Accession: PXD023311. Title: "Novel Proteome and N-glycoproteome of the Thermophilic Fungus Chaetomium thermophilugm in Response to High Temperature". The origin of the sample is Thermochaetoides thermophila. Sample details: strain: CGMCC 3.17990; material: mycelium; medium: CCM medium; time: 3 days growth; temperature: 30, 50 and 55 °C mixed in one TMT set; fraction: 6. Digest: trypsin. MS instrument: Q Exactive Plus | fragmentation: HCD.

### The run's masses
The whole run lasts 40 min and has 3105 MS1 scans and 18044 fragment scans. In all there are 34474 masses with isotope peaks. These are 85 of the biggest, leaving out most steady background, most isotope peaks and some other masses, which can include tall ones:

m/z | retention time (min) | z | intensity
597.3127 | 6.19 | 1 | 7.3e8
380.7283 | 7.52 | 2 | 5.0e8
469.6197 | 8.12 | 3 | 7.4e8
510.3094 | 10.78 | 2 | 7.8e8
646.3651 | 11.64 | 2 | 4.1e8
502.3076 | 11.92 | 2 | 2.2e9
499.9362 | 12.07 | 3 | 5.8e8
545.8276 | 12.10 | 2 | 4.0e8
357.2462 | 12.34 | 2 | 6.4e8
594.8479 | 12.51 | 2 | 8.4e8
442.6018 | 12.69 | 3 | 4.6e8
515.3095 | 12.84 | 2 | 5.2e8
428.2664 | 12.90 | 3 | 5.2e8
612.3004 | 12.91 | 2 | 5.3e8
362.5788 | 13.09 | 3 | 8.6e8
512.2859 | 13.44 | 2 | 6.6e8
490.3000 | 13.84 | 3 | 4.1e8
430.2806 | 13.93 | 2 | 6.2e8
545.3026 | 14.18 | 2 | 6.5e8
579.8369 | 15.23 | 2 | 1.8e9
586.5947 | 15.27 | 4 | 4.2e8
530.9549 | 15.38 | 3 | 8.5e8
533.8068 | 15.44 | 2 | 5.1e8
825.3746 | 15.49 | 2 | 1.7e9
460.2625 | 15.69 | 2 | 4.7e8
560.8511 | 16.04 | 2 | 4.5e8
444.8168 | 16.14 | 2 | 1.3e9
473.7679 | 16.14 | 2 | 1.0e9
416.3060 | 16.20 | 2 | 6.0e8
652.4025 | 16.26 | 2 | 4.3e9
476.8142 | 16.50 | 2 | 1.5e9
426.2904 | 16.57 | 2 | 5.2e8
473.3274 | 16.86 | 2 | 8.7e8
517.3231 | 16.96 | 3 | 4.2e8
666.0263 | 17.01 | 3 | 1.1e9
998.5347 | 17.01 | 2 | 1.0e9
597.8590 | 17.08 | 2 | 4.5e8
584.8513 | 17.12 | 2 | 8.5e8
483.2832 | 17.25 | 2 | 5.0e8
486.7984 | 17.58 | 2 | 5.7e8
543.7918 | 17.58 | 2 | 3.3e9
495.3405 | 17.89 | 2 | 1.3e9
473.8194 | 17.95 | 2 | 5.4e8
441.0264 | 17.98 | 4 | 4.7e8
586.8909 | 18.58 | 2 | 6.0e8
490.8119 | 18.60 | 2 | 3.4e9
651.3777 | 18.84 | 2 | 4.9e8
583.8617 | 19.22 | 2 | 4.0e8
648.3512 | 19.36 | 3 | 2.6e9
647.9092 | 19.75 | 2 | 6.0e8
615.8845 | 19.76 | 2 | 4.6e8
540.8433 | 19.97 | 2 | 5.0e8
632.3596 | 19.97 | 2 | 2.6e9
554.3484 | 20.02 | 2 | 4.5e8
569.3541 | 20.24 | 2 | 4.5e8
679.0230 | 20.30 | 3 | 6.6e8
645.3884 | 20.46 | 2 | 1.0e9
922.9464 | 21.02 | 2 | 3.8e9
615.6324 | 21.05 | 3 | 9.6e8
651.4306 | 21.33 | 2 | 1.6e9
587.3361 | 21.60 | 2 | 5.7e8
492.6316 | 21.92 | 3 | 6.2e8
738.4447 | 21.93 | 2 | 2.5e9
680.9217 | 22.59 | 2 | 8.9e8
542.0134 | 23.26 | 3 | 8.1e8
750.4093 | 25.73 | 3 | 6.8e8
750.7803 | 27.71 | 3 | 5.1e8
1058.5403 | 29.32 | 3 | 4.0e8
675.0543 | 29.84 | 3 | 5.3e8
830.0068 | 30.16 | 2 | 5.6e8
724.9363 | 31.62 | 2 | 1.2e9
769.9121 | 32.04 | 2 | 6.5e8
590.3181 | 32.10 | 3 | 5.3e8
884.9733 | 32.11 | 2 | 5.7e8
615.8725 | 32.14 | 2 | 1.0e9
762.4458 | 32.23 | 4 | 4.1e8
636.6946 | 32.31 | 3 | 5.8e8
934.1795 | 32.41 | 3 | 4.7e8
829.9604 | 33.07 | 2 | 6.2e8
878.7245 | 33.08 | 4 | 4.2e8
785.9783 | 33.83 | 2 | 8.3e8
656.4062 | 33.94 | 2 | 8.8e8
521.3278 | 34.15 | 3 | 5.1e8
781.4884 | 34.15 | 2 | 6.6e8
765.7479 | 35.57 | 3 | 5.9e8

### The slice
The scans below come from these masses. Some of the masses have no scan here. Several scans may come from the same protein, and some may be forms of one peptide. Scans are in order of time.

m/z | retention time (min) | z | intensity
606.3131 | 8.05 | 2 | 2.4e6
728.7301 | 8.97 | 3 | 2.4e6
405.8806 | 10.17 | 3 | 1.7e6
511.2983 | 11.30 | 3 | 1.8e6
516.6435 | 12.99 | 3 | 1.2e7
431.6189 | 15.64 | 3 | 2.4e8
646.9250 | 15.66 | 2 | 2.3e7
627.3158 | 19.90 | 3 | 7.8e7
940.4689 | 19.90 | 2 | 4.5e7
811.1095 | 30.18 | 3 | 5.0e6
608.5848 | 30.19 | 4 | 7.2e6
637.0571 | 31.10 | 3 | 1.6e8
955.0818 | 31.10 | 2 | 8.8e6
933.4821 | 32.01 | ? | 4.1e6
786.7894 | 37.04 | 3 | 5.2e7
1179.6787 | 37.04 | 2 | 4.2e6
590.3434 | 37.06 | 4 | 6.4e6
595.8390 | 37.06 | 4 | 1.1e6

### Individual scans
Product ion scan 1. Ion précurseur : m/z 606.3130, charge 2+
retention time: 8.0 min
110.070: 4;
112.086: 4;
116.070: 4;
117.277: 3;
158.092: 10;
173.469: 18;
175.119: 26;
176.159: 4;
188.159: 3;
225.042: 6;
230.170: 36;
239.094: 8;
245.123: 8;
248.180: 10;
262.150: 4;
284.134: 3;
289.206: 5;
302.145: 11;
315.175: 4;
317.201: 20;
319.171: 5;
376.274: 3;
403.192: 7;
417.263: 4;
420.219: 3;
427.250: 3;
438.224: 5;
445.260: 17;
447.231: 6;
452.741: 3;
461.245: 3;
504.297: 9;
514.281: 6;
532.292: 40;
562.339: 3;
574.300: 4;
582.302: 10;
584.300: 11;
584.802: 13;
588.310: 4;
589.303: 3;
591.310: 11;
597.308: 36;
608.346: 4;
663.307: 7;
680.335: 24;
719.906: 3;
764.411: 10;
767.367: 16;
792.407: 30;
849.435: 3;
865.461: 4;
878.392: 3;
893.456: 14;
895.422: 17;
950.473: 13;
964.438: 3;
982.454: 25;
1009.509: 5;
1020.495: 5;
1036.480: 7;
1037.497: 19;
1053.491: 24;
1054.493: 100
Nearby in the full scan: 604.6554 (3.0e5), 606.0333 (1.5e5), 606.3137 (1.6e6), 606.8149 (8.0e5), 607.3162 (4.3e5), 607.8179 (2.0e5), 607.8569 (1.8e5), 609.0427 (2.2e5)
Peaks accounted for:
ion	m/z
y1	175.12
y2	262.15
y3	319.17
y4	420.22
y6	680.34
y7	767.37
y8	895.42
b1	317.20
b2	445.26
b3	532.29
b5	792.41
b6	893.46
b7	950.47
y1-NH3	158.09
y2-NH3	245.12
y3-NH3	302.15
y4-NH3	403.19
y6-NH3	663.31
y8-NH3	878.39
b2-H2O	427.25
b3-H2O	514.28
a1	289.21
a2	417.26
a3	504.30
a5	764.41
a6	865.46
precursor-H2O 2+	597.31
R-NH3 immonium	112.09
cleaved tag	230.17
Interpretation: [TMT6plex]-SQSPYTGSR, secure, 99%
Source protein: mRNA 3'-end-processing protein RNA14 (CTHT_0016880, G0S2D8, Chaetomium thermophilum)

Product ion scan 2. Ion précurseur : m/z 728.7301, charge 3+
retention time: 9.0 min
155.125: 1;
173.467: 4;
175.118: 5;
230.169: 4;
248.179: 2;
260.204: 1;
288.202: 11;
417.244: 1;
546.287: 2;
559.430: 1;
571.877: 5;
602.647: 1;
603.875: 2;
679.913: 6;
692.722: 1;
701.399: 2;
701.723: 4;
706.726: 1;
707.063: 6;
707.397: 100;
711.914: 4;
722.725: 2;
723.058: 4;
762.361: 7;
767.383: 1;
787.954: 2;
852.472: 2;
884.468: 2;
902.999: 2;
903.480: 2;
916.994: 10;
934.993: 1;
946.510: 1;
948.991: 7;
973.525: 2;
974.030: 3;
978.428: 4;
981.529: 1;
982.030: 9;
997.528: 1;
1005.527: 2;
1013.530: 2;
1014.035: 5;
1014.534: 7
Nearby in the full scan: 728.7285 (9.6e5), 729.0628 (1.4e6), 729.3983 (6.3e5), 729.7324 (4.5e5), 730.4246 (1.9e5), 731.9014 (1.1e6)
Peaks accounted for:
ion	m/z
y1	175.12
y2	288.20
y3	417.24
y4	546.29
y6	762.36
y8	978.43
b4 2+	603.88
b6 2+	711.91
b9 2+	884.47
b10 2+	948.99
b11 2+	1005.53
a1	559.43
precursor-CH4SO 3+	707.40
precursor-H2O 3+	722.73
precursor-NH3 3+	723.06
cleaved tag	230.17
Interpretation: [TMT6plex]-K[TMT6plex]M[Oxidation]K[TMT6plex]DTDSEEEIR, secure, 99%
Source protein: Calmodulin (CTHT_0067840, G0SGW8, Chaetomium thermophilum)

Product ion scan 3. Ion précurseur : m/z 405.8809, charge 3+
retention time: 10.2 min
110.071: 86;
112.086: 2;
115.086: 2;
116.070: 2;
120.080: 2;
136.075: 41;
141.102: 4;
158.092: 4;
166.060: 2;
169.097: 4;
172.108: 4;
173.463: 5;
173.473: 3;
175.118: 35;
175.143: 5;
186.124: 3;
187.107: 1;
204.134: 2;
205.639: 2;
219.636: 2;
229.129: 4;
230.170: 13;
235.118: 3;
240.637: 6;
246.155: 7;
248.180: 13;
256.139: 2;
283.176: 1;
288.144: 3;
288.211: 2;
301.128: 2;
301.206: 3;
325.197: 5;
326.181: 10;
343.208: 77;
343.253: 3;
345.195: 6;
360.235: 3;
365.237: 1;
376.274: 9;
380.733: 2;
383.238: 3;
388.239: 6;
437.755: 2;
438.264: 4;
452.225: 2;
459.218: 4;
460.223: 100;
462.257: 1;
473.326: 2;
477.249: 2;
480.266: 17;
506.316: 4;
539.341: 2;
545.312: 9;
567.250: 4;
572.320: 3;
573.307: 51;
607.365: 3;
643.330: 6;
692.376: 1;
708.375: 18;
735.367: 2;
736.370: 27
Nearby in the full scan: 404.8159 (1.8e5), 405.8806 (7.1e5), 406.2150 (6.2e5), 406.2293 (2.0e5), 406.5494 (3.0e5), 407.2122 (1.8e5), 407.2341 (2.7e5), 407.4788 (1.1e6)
Peaks accounted for:
ion	m/z
y1	175.12
y2	246.16
y3	343.21
y3 2+	172.11
y4	480.27
y4 2+	240.64
y5	643.33
b1	345.20
b2	460.22
b3	573.31
b4	736.37
y1-NH3	158.09
y2-NH3	229.13
y3-H2O	325.20
y3-NH3	326.18
y4-H2O	462.26
a3	545.31
a4	708.38
internal PA-CO	141.10
internal PA	169.10
internal HP	235.12
internal YH	301.13
H immonium	110.07
R-NH3 immonium	112.09
Y immonium	136.08
cleaved tag	230.17
Interpretation: [TMT6plex]-DDIYHPAR, secure, 99%
Source protein: alpha-1,2-Mannosidase (CTHT_0058730, G0SCX7, Chaetomium thermophilum)

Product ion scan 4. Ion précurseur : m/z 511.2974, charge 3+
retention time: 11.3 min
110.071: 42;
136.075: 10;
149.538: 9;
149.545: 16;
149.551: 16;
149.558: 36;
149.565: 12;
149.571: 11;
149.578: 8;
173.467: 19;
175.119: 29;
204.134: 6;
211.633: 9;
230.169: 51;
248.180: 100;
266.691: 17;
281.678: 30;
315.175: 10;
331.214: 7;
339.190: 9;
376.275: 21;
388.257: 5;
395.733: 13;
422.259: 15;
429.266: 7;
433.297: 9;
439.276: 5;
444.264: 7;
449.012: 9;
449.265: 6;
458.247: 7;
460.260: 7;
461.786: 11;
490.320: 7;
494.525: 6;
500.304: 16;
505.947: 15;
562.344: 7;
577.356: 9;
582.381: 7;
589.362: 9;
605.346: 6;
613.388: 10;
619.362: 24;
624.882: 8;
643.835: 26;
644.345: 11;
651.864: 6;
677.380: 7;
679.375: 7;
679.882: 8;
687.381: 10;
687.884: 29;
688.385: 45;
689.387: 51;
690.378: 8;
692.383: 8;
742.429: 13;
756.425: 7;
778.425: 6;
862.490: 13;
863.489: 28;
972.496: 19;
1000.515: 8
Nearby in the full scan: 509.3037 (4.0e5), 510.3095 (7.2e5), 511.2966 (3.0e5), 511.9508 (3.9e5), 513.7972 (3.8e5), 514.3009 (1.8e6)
Peaks accounted for:
ion	m/z
y1	175.12
y2 2+	266.69
y3 2+	331.21
y4 2+	395.73
y5 2+	460.26
b2	429.27
b3	500.30
b4	613.39
b5	742.43
b7	1000.52
cleaved tag	230.17
Interpretation: [TMT6plex]-AQAIEEEK[TMT6plex]R, probable, 90%
Source protein: Chromatin assembly factor 1 subunit A dimerization domain-containing protein (CTHT_0065180, G0SG63, Chaetomium thermophilum)

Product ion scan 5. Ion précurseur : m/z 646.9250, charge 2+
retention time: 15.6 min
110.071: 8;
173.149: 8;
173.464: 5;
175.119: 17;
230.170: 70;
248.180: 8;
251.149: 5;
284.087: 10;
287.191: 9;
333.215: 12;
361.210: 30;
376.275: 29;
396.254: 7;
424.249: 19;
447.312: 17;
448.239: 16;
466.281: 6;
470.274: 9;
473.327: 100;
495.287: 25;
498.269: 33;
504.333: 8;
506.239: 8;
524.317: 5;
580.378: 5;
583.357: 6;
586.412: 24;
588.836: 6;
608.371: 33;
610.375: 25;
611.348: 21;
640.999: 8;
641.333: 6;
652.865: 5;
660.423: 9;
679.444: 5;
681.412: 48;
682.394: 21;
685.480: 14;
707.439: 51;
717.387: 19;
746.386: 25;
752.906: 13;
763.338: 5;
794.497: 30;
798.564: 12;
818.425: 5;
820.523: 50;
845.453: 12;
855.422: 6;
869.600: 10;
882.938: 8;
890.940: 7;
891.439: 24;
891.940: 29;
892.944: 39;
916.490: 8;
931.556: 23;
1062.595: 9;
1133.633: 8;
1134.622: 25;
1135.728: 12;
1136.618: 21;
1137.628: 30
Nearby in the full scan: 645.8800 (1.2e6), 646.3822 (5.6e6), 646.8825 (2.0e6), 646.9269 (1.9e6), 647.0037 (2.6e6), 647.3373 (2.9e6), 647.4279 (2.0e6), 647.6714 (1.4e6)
Peaks accounted for:
ion	m/z
y1	376.28
y2	473.33
y3	586.41
y4	685.48
y5	798.56
y6	869.60
b1	287.19
b2	424.25
b3	495.29
b4	608.37
b5	707.44
b6	820.52
a2	396.25
a4	580.38
a5	679.44
H immonium	110.07
cleaved tag	230.17
Interpretation: [TMT6plex]-GHALVIPK[TMT6plex], secure, 99%
Source protein: Adenosine 5'-monophosphoramidase HNT1 (CTHT_0017560, G0S2K6, Chaetomium thermophilum)
Probably co-isolated: [TMT6plex]-MHLAYAK[TMT6plex] (2+, m/z 646.38): y2 447.31, b2 498.27, y3 610.38, b3 611.35, y4 681.41, b4 682.39, y5 794.50, b5 845.45, b6 916.49, y6 931.56

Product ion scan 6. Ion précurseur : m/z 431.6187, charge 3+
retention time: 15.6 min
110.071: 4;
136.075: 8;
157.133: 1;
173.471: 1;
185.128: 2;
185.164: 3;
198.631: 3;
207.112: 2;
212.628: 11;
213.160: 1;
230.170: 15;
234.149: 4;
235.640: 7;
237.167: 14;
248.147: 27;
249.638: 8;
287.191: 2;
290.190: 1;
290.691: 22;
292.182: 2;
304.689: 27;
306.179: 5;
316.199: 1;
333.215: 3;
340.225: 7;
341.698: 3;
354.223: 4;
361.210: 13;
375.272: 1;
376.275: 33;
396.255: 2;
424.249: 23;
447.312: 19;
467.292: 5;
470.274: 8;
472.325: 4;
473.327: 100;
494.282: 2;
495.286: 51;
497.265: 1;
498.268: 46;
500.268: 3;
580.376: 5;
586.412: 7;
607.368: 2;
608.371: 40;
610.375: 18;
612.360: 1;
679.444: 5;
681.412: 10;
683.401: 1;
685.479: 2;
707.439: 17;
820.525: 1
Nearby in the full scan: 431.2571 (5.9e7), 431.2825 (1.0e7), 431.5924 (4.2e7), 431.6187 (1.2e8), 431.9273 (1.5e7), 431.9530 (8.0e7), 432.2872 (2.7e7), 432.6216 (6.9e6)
Same neutral mass as scan 5, at another charge and at about the same time. The peaks in common include that scan's b3, b4, b5, b6, y1, y2, y3 and y4.
Peaks accounted for:
ion	m/z
y1	376.28
y2	473.33
y2 2+	237.17
y3	586.41
y4	685.48
b1	287.19
b2	424.25
b2 2+	212.63
b3	495.29
b3 2+	248.15
b4	608.37
b4 2+	304.69
b5	707.44
b5 2+	354.22
b6	820.53
a2	396.26
a3	467.29
a4	580.38
a5	679.44
internal AL-CO	157.13
internal AL	185.13
internal LV-CO	185.16
internal LV	213.16
H immonium	110.07
cleaved tag	230.17
Interpretation: [TMT6plex]-GHALVIPK[TMT6plex], secure, 99%
Source protein: Adenosine 5'-monophosphoramidase HNT1 (CTHT_0017560, G0S2K6, Chaetomium thermophilum)

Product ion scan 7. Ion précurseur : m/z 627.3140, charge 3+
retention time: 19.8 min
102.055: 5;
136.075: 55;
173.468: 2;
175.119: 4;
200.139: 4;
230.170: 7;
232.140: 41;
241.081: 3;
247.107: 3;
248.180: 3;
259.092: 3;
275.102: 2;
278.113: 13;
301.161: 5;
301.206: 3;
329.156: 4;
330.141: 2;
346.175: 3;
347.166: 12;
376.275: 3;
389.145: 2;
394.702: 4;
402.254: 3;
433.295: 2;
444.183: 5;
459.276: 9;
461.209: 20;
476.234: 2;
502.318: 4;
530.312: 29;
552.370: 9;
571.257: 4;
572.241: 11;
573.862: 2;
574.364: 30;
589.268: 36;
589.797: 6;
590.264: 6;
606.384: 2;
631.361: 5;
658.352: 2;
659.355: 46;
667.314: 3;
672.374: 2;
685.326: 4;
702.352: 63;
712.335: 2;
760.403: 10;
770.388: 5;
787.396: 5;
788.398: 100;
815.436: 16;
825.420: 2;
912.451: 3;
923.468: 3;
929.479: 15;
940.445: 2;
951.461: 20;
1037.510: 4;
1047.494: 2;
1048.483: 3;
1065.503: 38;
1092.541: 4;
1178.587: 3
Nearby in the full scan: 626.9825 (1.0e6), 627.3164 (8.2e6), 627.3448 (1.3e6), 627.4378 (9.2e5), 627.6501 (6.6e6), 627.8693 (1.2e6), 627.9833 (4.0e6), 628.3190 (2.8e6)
Peaks accounted for:
ion	m/z
y1	175.12
y2	232.14
y3	347.17
y4	461.21
y5	589.27
y6	702.35
y7	815.44
y8	929.48
y9	1092.54
b1	301.21
b2	402.25
b3	459.28
b4	530.31
b5	659.36
b6	788.40
b7	951.46
b8	1065.50
b9	1178.59
y3-H2O	329.16
y3-NH3	330.14
y4-NH3	444.18
y5-NH3	572.24
y6-NH3	685.33
y8-NH3	912.45
b6-H2O	770.39
b8-H2O	1047.49
b8-NH3	1048.48
a4	502.32
a5	631.36
a6	760.40
a7	923.47
a8	1037.51
internal EE-H2O	241.08
internal EE	259.09
internal YN	278.11
E immonium	102.06
Y immonium	136.08
cleaved tag	230.17
Interpretation: [TMT6plex]-ATGAEEYNILQNN[Deamidated]GR, secure, 99%
Source protein: Adenosine 5'-monophosphoramidase HNT1 (CTHT_0017560, G0S2K6, Chaetomium thermophilum)

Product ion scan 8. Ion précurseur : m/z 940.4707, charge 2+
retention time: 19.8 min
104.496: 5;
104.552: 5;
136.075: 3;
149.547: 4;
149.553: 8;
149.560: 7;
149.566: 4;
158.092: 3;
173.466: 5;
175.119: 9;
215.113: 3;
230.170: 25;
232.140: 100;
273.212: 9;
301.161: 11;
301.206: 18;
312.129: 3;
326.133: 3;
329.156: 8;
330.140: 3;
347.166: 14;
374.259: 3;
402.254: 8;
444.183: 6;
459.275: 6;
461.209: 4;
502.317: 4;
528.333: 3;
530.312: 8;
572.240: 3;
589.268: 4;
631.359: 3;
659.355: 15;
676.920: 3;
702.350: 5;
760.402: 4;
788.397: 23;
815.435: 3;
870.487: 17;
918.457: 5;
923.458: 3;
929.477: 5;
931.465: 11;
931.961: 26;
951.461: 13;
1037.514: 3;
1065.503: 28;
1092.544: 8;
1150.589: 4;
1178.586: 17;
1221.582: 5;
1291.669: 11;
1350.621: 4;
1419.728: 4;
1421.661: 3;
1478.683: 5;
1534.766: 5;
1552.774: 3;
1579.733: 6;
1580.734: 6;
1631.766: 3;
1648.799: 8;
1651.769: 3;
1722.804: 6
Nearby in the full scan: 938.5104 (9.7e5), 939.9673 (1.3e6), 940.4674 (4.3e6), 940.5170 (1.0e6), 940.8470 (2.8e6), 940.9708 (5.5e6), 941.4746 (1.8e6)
Same neutral mass as scan 7, at another charge and at about the same time. Shared peaks include that scan's y2, y3, y4, y5, y6, y7, y8 and y9.
Peaks accounted for:
ion	m/z
y1	175.12
y2	232.14
y3	347.17
y4	461.21
y5	589.27
y6	702.35
y7	815.44
y8	929.48
y9	1092.54
y10	1221.58
y11	1350.62
y12	1421.66
y13	1478.68
y14	1579.73
b1	301.21
b2	402.25
b3	459.28
b4	530.31
b5	659.36
b6	788.40
b7	951.46
b8	1065.50
b9	1178.59
b10	1291.67
b11	1419.73
b13	1648.80
y1-NH3	158.09
y2-NH3	215.11
y3-H2O	329.16
y3-NH3	330.14
y4-NH3	444.18
y5-NH3	572.24
b13-NH3	1631.77
a1	273.21
a2	374.26
a4	502.32
a5	631.36
a6	760.40
a8	1037.51
a9	1150.59
precursor-H2O 2+	931.47
precursor-NH3 2+	931.96
Y immonium	136.08
cleaved tag	230.17
y14 M+1	1580.73
Interpretation: [TMT6plex]-ATGAEEYNILQNN[Deamidated]GR, secure, 99%
Source protein: Adenosine 5'-monophosphoramidase HNT1 (CTHT_0017560, G0S2K6, Chaetomium thermophilum)

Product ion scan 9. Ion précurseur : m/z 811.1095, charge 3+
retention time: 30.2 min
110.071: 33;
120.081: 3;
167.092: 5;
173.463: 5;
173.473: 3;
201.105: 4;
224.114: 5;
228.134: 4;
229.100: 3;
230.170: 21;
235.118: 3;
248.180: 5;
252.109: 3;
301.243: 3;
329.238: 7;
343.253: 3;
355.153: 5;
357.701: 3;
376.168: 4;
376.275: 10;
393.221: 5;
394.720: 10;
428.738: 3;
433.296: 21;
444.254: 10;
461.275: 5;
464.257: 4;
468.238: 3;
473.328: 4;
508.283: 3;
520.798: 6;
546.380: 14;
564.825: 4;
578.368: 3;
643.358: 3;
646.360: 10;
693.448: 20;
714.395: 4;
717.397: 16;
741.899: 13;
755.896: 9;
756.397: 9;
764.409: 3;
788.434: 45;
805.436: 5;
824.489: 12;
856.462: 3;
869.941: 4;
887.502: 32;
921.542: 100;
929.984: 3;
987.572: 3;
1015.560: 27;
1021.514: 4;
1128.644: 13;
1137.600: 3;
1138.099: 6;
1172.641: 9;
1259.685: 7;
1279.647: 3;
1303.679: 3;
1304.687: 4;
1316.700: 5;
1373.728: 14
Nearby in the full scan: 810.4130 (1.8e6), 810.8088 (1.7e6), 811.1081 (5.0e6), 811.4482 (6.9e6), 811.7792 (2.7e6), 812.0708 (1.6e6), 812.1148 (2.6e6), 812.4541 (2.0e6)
Peaks accounted for:
ion	m/z
y1	376.28
y2	433.30
y3	546.38
y4	693.45
y5	824.49
y6	921.54
y6 2+	461.28
y9	1172.64
y10	1303.68
b1	329.24
b4	646.36
b5	717.40
b6	788.43
b7	887.50
b8	1015.56
b9	1128.64
b10	1259.69
b11	1316.70
b12	1373.73
b13 2+	755.90
b15 2+	869.94
y12-NH3 2+	764.41
a1	301.24
a8	987.57
precursor-NH3 3+	805.44
internal PM-CO	201.11
internal VQ	228.13
internal PM	229.10
internal HP	235.12
internal GGH	252.11
internal PMF	376.17
H immonium	110.07
F immonium	120.08
cleaved tag	230.17
b13 2+ M+1	756.40
y10 M+1	1304.69
Interpretation: [TMT6plex]-VSTEAAVQLMGGHPMFLGK[TMT6plex], secure, 99%
Source protein: Ornithine carbamoyltransferase, mitochondrial (CTHT_0008700, G0S045, Chaetomium thermophilum)

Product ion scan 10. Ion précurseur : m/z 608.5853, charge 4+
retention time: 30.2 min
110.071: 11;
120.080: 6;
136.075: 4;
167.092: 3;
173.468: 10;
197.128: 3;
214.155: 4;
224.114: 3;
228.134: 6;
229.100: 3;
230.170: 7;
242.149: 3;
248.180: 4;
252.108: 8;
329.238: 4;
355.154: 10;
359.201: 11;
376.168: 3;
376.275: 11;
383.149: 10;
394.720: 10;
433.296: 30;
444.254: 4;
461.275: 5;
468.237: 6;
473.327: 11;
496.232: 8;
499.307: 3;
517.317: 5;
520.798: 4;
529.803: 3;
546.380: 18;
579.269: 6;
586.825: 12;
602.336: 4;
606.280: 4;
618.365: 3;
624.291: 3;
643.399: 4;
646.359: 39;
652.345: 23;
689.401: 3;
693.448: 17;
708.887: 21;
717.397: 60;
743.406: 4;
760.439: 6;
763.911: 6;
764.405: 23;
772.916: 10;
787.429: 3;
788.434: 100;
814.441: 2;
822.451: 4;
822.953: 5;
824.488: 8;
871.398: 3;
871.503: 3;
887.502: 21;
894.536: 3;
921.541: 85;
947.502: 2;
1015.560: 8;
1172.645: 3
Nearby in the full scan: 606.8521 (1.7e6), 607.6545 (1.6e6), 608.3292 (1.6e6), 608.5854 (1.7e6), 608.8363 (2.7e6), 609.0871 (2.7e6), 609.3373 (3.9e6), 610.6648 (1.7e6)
The same neutral mass as scan 9, at another charge and at about the same time. Shared peaks include scan 9's y1, y2, y3, y4, y5, y6, y6 2+ and y9.
Peaks accounted for:
ion	m/z
y1	376.28
y2	433.30
y3	546.38
y4	693.45
y5	824.49
y6	921.54
y6 2+	461.28
y7 2+	529.80
y9	1172.65
y9 2+	586.83
y10 2+	652.35
y11 2+	708.89
y12 2+	772.92
y13 2+	822.45
b1	329.24
b3	517.32
b4	646.36
b5	717.40
b6	788.43
b7	887.50
b8	1015.56
y12-NH3 2+	764.41
b3-H2O	499.31
a4	618.37
a5	689.40
a6	760.44
internal QL-CO	214.16
internal VQ	228.13
internal PM	229.10
internal QL	242.15
internal GGH	252.11
internal PMF	376.17
internal MGGH	383.15
H immonium	110.07
F immonium	120.08
cleaved tag	230.17
y13 2+ M+1	822.95
Interpretation: [TMT6plex]-VSTEAAVQLMGGHPMFLGK[TMT6plex], secure, 99%
Source protein: Ornithine carbamoyltransferase, mitochondrial (CTHT_0008700, G0S045, Chaetomium thermophilum)

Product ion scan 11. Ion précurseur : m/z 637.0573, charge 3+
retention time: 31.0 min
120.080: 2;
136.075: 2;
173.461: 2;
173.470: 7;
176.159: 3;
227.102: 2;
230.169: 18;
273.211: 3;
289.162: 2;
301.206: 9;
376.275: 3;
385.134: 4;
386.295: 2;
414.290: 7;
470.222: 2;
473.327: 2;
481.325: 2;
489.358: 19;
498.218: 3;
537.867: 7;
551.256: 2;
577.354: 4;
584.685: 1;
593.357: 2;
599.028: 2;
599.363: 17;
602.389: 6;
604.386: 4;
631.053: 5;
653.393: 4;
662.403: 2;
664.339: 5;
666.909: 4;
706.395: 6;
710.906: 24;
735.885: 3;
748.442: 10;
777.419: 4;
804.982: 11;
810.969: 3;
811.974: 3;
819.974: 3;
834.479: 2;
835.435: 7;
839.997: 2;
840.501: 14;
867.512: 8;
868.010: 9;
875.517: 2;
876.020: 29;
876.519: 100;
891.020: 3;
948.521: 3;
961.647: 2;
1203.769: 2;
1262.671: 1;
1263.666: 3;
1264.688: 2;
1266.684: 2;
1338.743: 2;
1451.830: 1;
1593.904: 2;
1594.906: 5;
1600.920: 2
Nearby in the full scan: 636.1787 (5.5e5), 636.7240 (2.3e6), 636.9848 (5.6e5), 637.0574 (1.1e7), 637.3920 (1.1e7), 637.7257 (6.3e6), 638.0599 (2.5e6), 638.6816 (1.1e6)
Peaks accounted for:
ion	m/z
y2	489.36
y3	604.39
y4	961.65
y4 2+	481.33
y5 2+	537.87
y6	1203.77
y6 2+	602.39
y7 2+	666.91
y8 2+	748.44
y9 2+	804.98
b1	301.21
b2	414.29
b3	577.35
b4	706.40
b5	835.44
b6	948.52
b7 2+	653.39
b8 2+	710.91
a1	273.21
a2	386.30
precursor-H2O 3+	631.05
Y immonium	136.08
cleaved tag	230.17
Interpretation: [TMT6plex]-ALYEEIK[TMT6plex]DK[TMT6plex]L, secure, 99%
Source protein: Adenosine 5'-monophosphoramidase HNT1 (CTHT_0017560, G0S2K6, Chaetomium thermophilum)

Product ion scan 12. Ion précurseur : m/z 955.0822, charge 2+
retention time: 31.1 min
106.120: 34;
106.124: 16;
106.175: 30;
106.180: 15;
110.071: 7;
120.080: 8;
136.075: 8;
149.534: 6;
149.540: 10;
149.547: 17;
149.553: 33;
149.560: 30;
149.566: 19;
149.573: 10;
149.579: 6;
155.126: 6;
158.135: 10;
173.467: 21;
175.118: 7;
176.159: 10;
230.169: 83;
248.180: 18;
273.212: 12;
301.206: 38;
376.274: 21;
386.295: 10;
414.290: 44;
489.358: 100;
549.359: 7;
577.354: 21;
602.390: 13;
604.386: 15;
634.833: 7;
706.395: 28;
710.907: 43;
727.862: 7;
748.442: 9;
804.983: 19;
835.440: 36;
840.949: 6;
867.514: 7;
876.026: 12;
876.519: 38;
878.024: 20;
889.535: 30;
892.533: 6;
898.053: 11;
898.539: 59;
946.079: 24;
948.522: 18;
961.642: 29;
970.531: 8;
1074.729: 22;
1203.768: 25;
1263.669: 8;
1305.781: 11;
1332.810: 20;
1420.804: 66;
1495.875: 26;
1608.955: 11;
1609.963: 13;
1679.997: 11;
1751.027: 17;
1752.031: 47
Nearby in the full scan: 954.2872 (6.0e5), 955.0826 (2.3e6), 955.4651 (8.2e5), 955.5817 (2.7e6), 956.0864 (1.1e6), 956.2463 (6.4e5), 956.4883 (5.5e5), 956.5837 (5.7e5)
The same neutral mass as scan 11, at another charge and at about the same time. Recurring here: that scan's b8 2+, y2, y3, y4, y6, y6 2+, y8 2+ and y9 2+.
Peaks accounted for:
ion	m/z
y2	489.36
y3	604.39
y4	961.64
y5	1074.73
y6	1203.77
y6 2+	602.39
y7	1332.81
y8	1495.88
y8 2+	748.44
y9	1608.96
y9 2+	804.98
b1	301.21
b2	414.29
b3	577.35
b4	706.40
b5	835.44
b6	948.52
b7	1305.78
b8	1420.80
b8 2+	710.91
b9 2+	889.54
a1	273.21
a2	386.30
a3	549.36
precursor-H2O 2+	946.08
Y immonium	136.08
cleaved tag	230.17
y9 M+1	1609.96
Interpretation: [TMT6plex]-ALYEEIK[TMT6plex]DK[TMT6plex]L, secure, 99%
Source protein: Adenosine 5'-monophosphoramidase HNT1 (CTHT_0017560, G0S2K6, Chaetomium thermophilum)

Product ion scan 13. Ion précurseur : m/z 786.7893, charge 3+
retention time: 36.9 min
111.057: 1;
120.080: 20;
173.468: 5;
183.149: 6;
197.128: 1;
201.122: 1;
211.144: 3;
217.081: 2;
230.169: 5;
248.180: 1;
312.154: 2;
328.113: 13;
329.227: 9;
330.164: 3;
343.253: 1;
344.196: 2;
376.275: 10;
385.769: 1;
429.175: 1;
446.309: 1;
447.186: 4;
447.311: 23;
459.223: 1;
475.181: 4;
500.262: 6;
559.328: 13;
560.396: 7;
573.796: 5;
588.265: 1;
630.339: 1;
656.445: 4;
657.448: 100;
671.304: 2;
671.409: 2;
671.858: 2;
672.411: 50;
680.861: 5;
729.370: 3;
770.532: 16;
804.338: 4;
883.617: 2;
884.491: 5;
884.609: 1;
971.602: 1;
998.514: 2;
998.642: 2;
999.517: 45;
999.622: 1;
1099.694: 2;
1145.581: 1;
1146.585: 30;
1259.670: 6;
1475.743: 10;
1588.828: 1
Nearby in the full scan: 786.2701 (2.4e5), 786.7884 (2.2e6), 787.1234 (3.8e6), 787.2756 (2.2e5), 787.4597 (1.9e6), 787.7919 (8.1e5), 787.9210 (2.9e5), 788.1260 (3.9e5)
Peaks accounted for:
ion	m/z
y1	376.28
y2	447.31
y3	560.40
y4	657.45
y4 2+	329.23
y5	770.53
y5 2+	385.77
y6	883.62
y7	998.64
y8	1099.69
b1	343.25
b3	559.33
b4	672.41
b6	884.49
b7	999.52
b8	1146.59
b9	1259.67
b11	1475.74
b12	1588.83
internal IP-CO	183.15
internal IP	211.14
internal TD	217.08
internal TDI-H2O	312.15
internal PDD	328.11
internal TDI	330.16
internal PDDF	475.18
internal PDDFL	588.27
F immonium	120.08
cleaved tag	230.17
Interpretation: [TMT6plex]-LTDIPDDFLTDILPIAK[TMT6plex], secure, 99%
Source protein: Adenosine 5'-monophosphoramidase HNT1 (CTHT_0017560, G0S2K6, Chaetomium thermophilum)

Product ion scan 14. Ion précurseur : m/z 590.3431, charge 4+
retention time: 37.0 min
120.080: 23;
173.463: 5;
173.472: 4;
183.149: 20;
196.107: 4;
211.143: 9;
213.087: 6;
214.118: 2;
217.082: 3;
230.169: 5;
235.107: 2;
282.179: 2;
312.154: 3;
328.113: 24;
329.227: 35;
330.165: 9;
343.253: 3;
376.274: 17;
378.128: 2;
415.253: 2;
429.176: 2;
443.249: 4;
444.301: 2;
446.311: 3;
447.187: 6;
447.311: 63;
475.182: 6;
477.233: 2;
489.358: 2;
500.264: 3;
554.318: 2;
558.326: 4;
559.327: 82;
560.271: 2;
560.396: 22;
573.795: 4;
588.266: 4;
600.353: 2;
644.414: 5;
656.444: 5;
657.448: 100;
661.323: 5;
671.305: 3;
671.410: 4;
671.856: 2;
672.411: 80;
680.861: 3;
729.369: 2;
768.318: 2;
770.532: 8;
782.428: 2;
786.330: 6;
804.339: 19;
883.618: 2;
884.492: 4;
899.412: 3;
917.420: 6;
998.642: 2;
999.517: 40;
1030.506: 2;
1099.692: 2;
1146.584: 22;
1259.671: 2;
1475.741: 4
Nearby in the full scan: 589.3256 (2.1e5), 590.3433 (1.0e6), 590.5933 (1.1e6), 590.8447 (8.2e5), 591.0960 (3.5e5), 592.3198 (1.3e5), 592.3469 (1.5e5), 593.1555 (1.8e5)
The same neutral mass as scan 13, in a different charge state and at about the same time. Recurring here: that scan's y2, y3, y4, y4 2+, y5, y6, y7 and y8.
Peaks accounted for:
ion	m/z
y1	376.27
y2	447.31
y3	560.40
y4	657.45
y4 2+	329.23
y5	770.53
y6	883.62
y7	998.64
y8	1099.69
b1	343.25
b2	444.30
b3	559.33
b4	672.41
b6	884.49
b7	999.52
b8	1146.58
b9	1259.67
b11	1475.74
a4	644.41
internal IP-CO	183.15
internal IP	211.14
internal PD	213.09
internal TD	217.08
internal PIA	282.18
internal TDI-H2O	312.15
internal PDD	328.11
internal TDI	330.17
internal DDF	378.13
internal LTDI	443.25
internal PDDF	475.18
internal DFLT	477.23
internal PDDFL	588.27
F immonium	120.08
cleaved tag	230.17
Interpretation: [TMT6plex]-LTDIPDDFLTDILPIAK[TMT6plex], secure, 99%
Source protein: Adenosine 5'-monophosphoramidase HNT1 (CTHT_0017560, G0S2K6, Chaetomium thermophilum)

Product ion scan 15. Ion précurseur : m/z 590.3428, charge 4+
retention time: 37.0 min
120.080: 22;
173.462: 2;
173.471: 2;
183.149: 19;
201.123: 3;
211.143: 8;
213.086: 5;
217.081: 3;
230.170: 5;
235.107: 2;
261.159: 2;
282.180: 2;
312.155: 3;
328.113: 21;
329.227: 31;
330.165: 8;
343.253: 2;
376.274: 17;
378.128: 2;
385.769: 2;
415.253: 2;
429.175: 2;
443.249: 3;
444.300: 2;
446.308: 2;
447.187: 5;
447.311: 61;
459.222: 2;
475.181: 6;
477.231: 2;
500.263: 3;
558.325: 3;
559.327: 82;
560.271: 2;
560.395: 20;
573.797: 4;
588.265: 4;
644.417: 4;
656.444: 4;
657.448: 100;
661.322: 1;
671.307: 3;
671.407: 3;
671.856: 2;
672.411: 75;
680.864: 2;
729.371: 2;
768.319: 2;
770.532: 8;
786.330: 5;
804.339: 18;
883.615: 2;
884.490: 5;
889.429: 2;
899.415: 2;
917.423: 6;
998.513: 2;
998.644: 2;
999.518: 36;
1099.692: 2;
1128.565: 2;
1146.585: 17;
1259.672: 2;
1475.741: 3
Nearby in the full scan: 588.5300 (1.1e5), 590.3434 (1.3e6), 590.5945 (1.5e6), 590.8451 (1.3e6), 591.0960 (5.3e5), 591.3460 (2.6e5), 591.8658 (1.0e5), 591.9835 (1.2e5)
The same precursor as scan 14 and at about the same time. Shared peaks include scan 14's y2, y3, y4, y4 2+, y5, y6, y7 and y8.
Peaks accounted for:
ion	m/z
y1	376.27
y2	447.31
y3	560.40
y4	657.45
y4 2+	329.23
y5	770.53
y5 2+	385.77
y6	883.62
y7	998.64
y8	1099.69
b1	343.25
b2	444.30
b3	559.33
b4	672.41
b6	884.49
b7	999.52
b8	1146.59
b9	1259.67
b11	1475.74
b8-H2O	1128.57
a4	644.42
internal IP-CO	183.15
internal IP	211.14
internal PD	213.09
internal TD	217.08
internal FL	261.16
internal PIA	282.18
internal TDI-H2O	312.16
internal PDD	328.11
internal TDI	330.17
internal DDF	378.13
internal LTDI	443.25
internal PDDF	475.18
internal DFLT	477.23
internal PDDFL	588.27
F immonium	120.08
cleaved tag	230.17
Interpretation: [TMT6plex]-LTDIPDDFLTDILPIAK[TMT6plex], secure, 99%
Source protein: Adenosine 5'-monophosphoramidase HNT1 (CTHT_0017560, G0S2K6, Chaetomium thermophilum)

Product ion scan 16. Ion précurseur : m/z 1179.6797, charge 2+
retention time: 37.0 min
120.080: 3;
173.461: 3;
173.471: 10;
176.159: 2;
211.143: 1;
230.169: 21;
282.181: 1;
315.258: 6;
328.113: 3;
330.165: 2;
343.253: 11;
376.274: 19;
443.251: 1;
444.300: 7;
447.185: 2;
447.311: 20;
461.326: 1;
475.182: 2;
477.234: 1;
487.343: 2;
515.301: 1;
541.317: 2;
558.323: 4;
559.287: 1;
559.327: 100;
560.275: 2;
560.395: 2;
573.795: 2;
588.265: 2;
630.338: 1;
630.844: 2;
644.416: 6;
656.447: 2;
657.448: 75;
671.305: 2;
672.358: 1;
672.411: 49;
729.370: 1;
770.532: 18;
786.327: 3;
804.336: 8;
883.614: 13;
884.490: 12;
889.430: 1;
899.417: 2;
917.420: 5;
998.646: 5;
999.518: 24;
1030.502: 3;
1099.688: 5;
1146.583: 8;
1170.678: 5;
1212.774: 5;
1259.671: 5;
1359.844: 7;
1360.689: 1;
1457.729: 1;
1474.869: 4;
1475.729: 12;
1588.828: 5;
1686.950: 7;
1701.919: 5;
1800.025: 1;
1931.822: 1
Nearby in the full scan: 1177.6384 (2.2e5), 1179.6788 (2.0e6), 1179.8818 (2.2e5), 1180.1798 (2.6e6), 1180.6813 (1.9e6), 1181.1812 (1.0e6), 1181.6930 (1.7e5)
Same neutral mass as scan 13, at another charge and at about the same time. The peaks in common include scan 13's y1, y2, y3, y4, y5, y6, y7 and y8.
Peaks accounted for:
ion	m/z
y1	376.27
y2	447.31
y3	560.40
y4	657.45
y5	770.53
y6	883.61
y7	998.65
y8	1099.69
y9	1212.77
y10	1359.84
y11	1474.87
y13	1686.95
y14	1800.03
b1	343.25
b2	444.30
b3	559.33
b4	672.41
b6	884.49
b7	999.52
b8	1146.58
b9	1259.67
b12	1588.83
b13	1701.92
b3-H2O	541.32
b11-H2O	1457.73
a1	315.26
a4	644.42
precursor-H2O 2+	1170.68
internal IP	211.14
internal PIA	282.18
internal PDD	328.11
internal TDI	330.17
internal LTDI	443.25
internal PDDF	475.18
internal DFLT	477.23
internal PDDFL	588.27
F immonium	120.08
cleaved tag	230.17
Interpretation: [TMT6plex]-LTDIPDDFLTDILPIAK[TMT6plex], secure, 99%
Source protein: Adenosine 5'-monophosphoramidase HNT1 (CTHT_0017560, G0S2K6, Chaetomium thermophilum)

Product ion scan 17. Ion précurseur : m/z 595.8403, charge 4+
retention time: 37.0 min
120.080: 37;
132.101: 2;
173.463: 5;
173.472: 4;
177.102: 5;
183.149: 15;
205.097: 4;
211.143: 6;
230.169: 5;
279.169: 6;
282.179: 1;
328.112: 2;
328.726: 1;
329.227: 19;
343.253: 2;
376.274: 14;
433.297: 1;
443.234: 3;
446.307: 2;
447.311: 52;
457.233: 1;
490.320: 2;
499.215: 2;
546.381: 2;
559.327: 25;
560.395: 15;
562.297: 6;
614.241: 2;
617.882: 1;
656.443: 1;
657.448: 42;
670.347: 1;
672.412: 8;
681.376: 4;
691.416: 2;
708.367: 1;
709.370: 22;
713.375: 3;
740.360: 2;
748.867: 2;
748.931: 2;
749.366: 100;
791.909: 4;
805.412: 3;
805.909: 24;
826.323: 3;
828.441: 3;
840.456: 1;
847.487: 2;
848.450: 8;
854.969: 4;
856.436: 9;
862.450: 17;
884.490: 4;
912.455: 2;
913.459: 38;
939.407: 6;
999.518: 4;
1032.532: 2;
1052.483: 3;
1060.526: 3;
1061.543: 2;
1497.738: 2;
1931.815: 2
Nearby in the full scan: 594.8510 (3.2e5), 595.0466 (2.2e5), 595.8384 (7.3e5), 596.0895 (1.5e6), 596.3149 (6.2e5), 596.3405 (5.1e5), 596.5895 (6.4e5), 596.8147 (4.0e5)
Peaks accounted for: no ion series assigned
Interpretation: no confident match

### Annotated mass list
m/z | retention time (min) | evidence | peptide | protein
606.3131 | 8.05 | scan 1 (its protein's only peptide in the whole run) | [TMT6plex]-SQSPYTGSR | mRNA 3'-end-processing protein RNA14 (G0S2D8) (rests on one peptide)
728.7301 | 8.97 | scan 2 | [TMT6plex]-K[TMT6plex]M[Oxidation]K[TMT6plex]DTDSEEEIR | Calmodulin (G0SGW8)
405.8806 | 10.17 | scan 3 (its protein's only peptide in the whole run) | [TMT6plex]-DDIYHPAR | alpha-1,2-Mannosidase (G0SCX7) (rests on one peptide)
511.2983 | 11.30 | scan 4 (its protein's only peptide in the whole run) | [TMT6plex]-AQAIEEEK[TMT6plex]R | Chromatin assembly factor 1 subunit A dimerization domain-containing protein (G0SG63) (rests on one peptide)
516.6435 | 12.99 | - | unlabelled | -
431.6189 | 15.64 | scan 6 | [TMT6plex]-GHALVIPK[TMT6plex] | Adenosine 5'-monophosphoramidase HNT1 (G0S2K6)
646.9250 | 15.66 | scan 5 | [TMT6plex]-GHALVIPK[TMT6plex] | Adenosine 5'-monophosphoramidase HNT1 (G0S2K6)
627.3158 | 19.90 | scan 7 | [TMT6plex]-ATGAEEYNILQNN[Deamidated]GR | Adenosine 5'-monophosphoramidase HNT1 (G0S2K6)
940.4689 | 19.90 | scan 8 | [TMT6plex]-ATGAEEYNILQNN[Deamidated]GR | Adenosine 5'-monophosphoramidase HNT1 (G0S2K6)
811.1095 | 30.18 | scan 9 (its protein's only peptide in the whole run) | [TMT6plex]-VSTEAAVQLMGGHPMFLGK[TMT6plex] | Ornithine carbamoyltransferase, mitochondrial (G0S045) (rests on one peptide)
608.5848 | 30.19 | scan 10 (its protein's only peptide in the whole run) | [TMT6plex]-VSTEAAVQLMGGHPMFLGK[TMT6plex] | Ornithine carbamoyltransferase, mitochondrial (G0S045) (rests on one peptide)
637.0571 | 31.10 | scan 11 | [TMT6plex]-ALYEEIK[TMT6plex]DK[TMT6plex]L | Adenosine 5'-monophosphoramidase HNT1 (G0S2K6)
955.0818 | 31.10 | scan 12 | [TMT6plex]-ALYEEIK[TMT6plex]DK[TMT6plex]L | Adenosine 5'-monophosphoramidase HNT1 (G0S2K6)
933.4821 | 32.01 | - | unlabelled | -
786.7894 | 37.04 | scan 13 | [TMT6plex]-LTDIPDDFLTDILPIAK[TMT6plex] | Adenosine 5'-monophosphoramidase HNT1 (G0S2K6)
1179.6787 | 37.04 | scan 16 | [TMT6plex]-LTDIPDDFLTDILPIAK[TMT6plex] | Adenosine 5'-monophosphoramidase HNT1 (G0S2K6)
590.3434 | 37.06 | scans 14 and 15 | [TMT6plex]-LTDIPDDFLTDILPIAK[TMT6plex] | Adenosine 5'-monophosphoramidase HNT1 (G0S2K6)
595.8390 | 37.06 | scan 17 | unlabelled | -

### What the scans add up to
- Scans 5, 6, 7, 8, 11, 12, 13, 14, 15 and 16: 4 peptides of Adenosine 5'-monophosphoramidase HNT1 (CTHT_0017560, G0S2K6, Chaetomium thermophilum). These scans cover residues 40-47, 53-69, 74-88 and 127-136 of its 136 residues.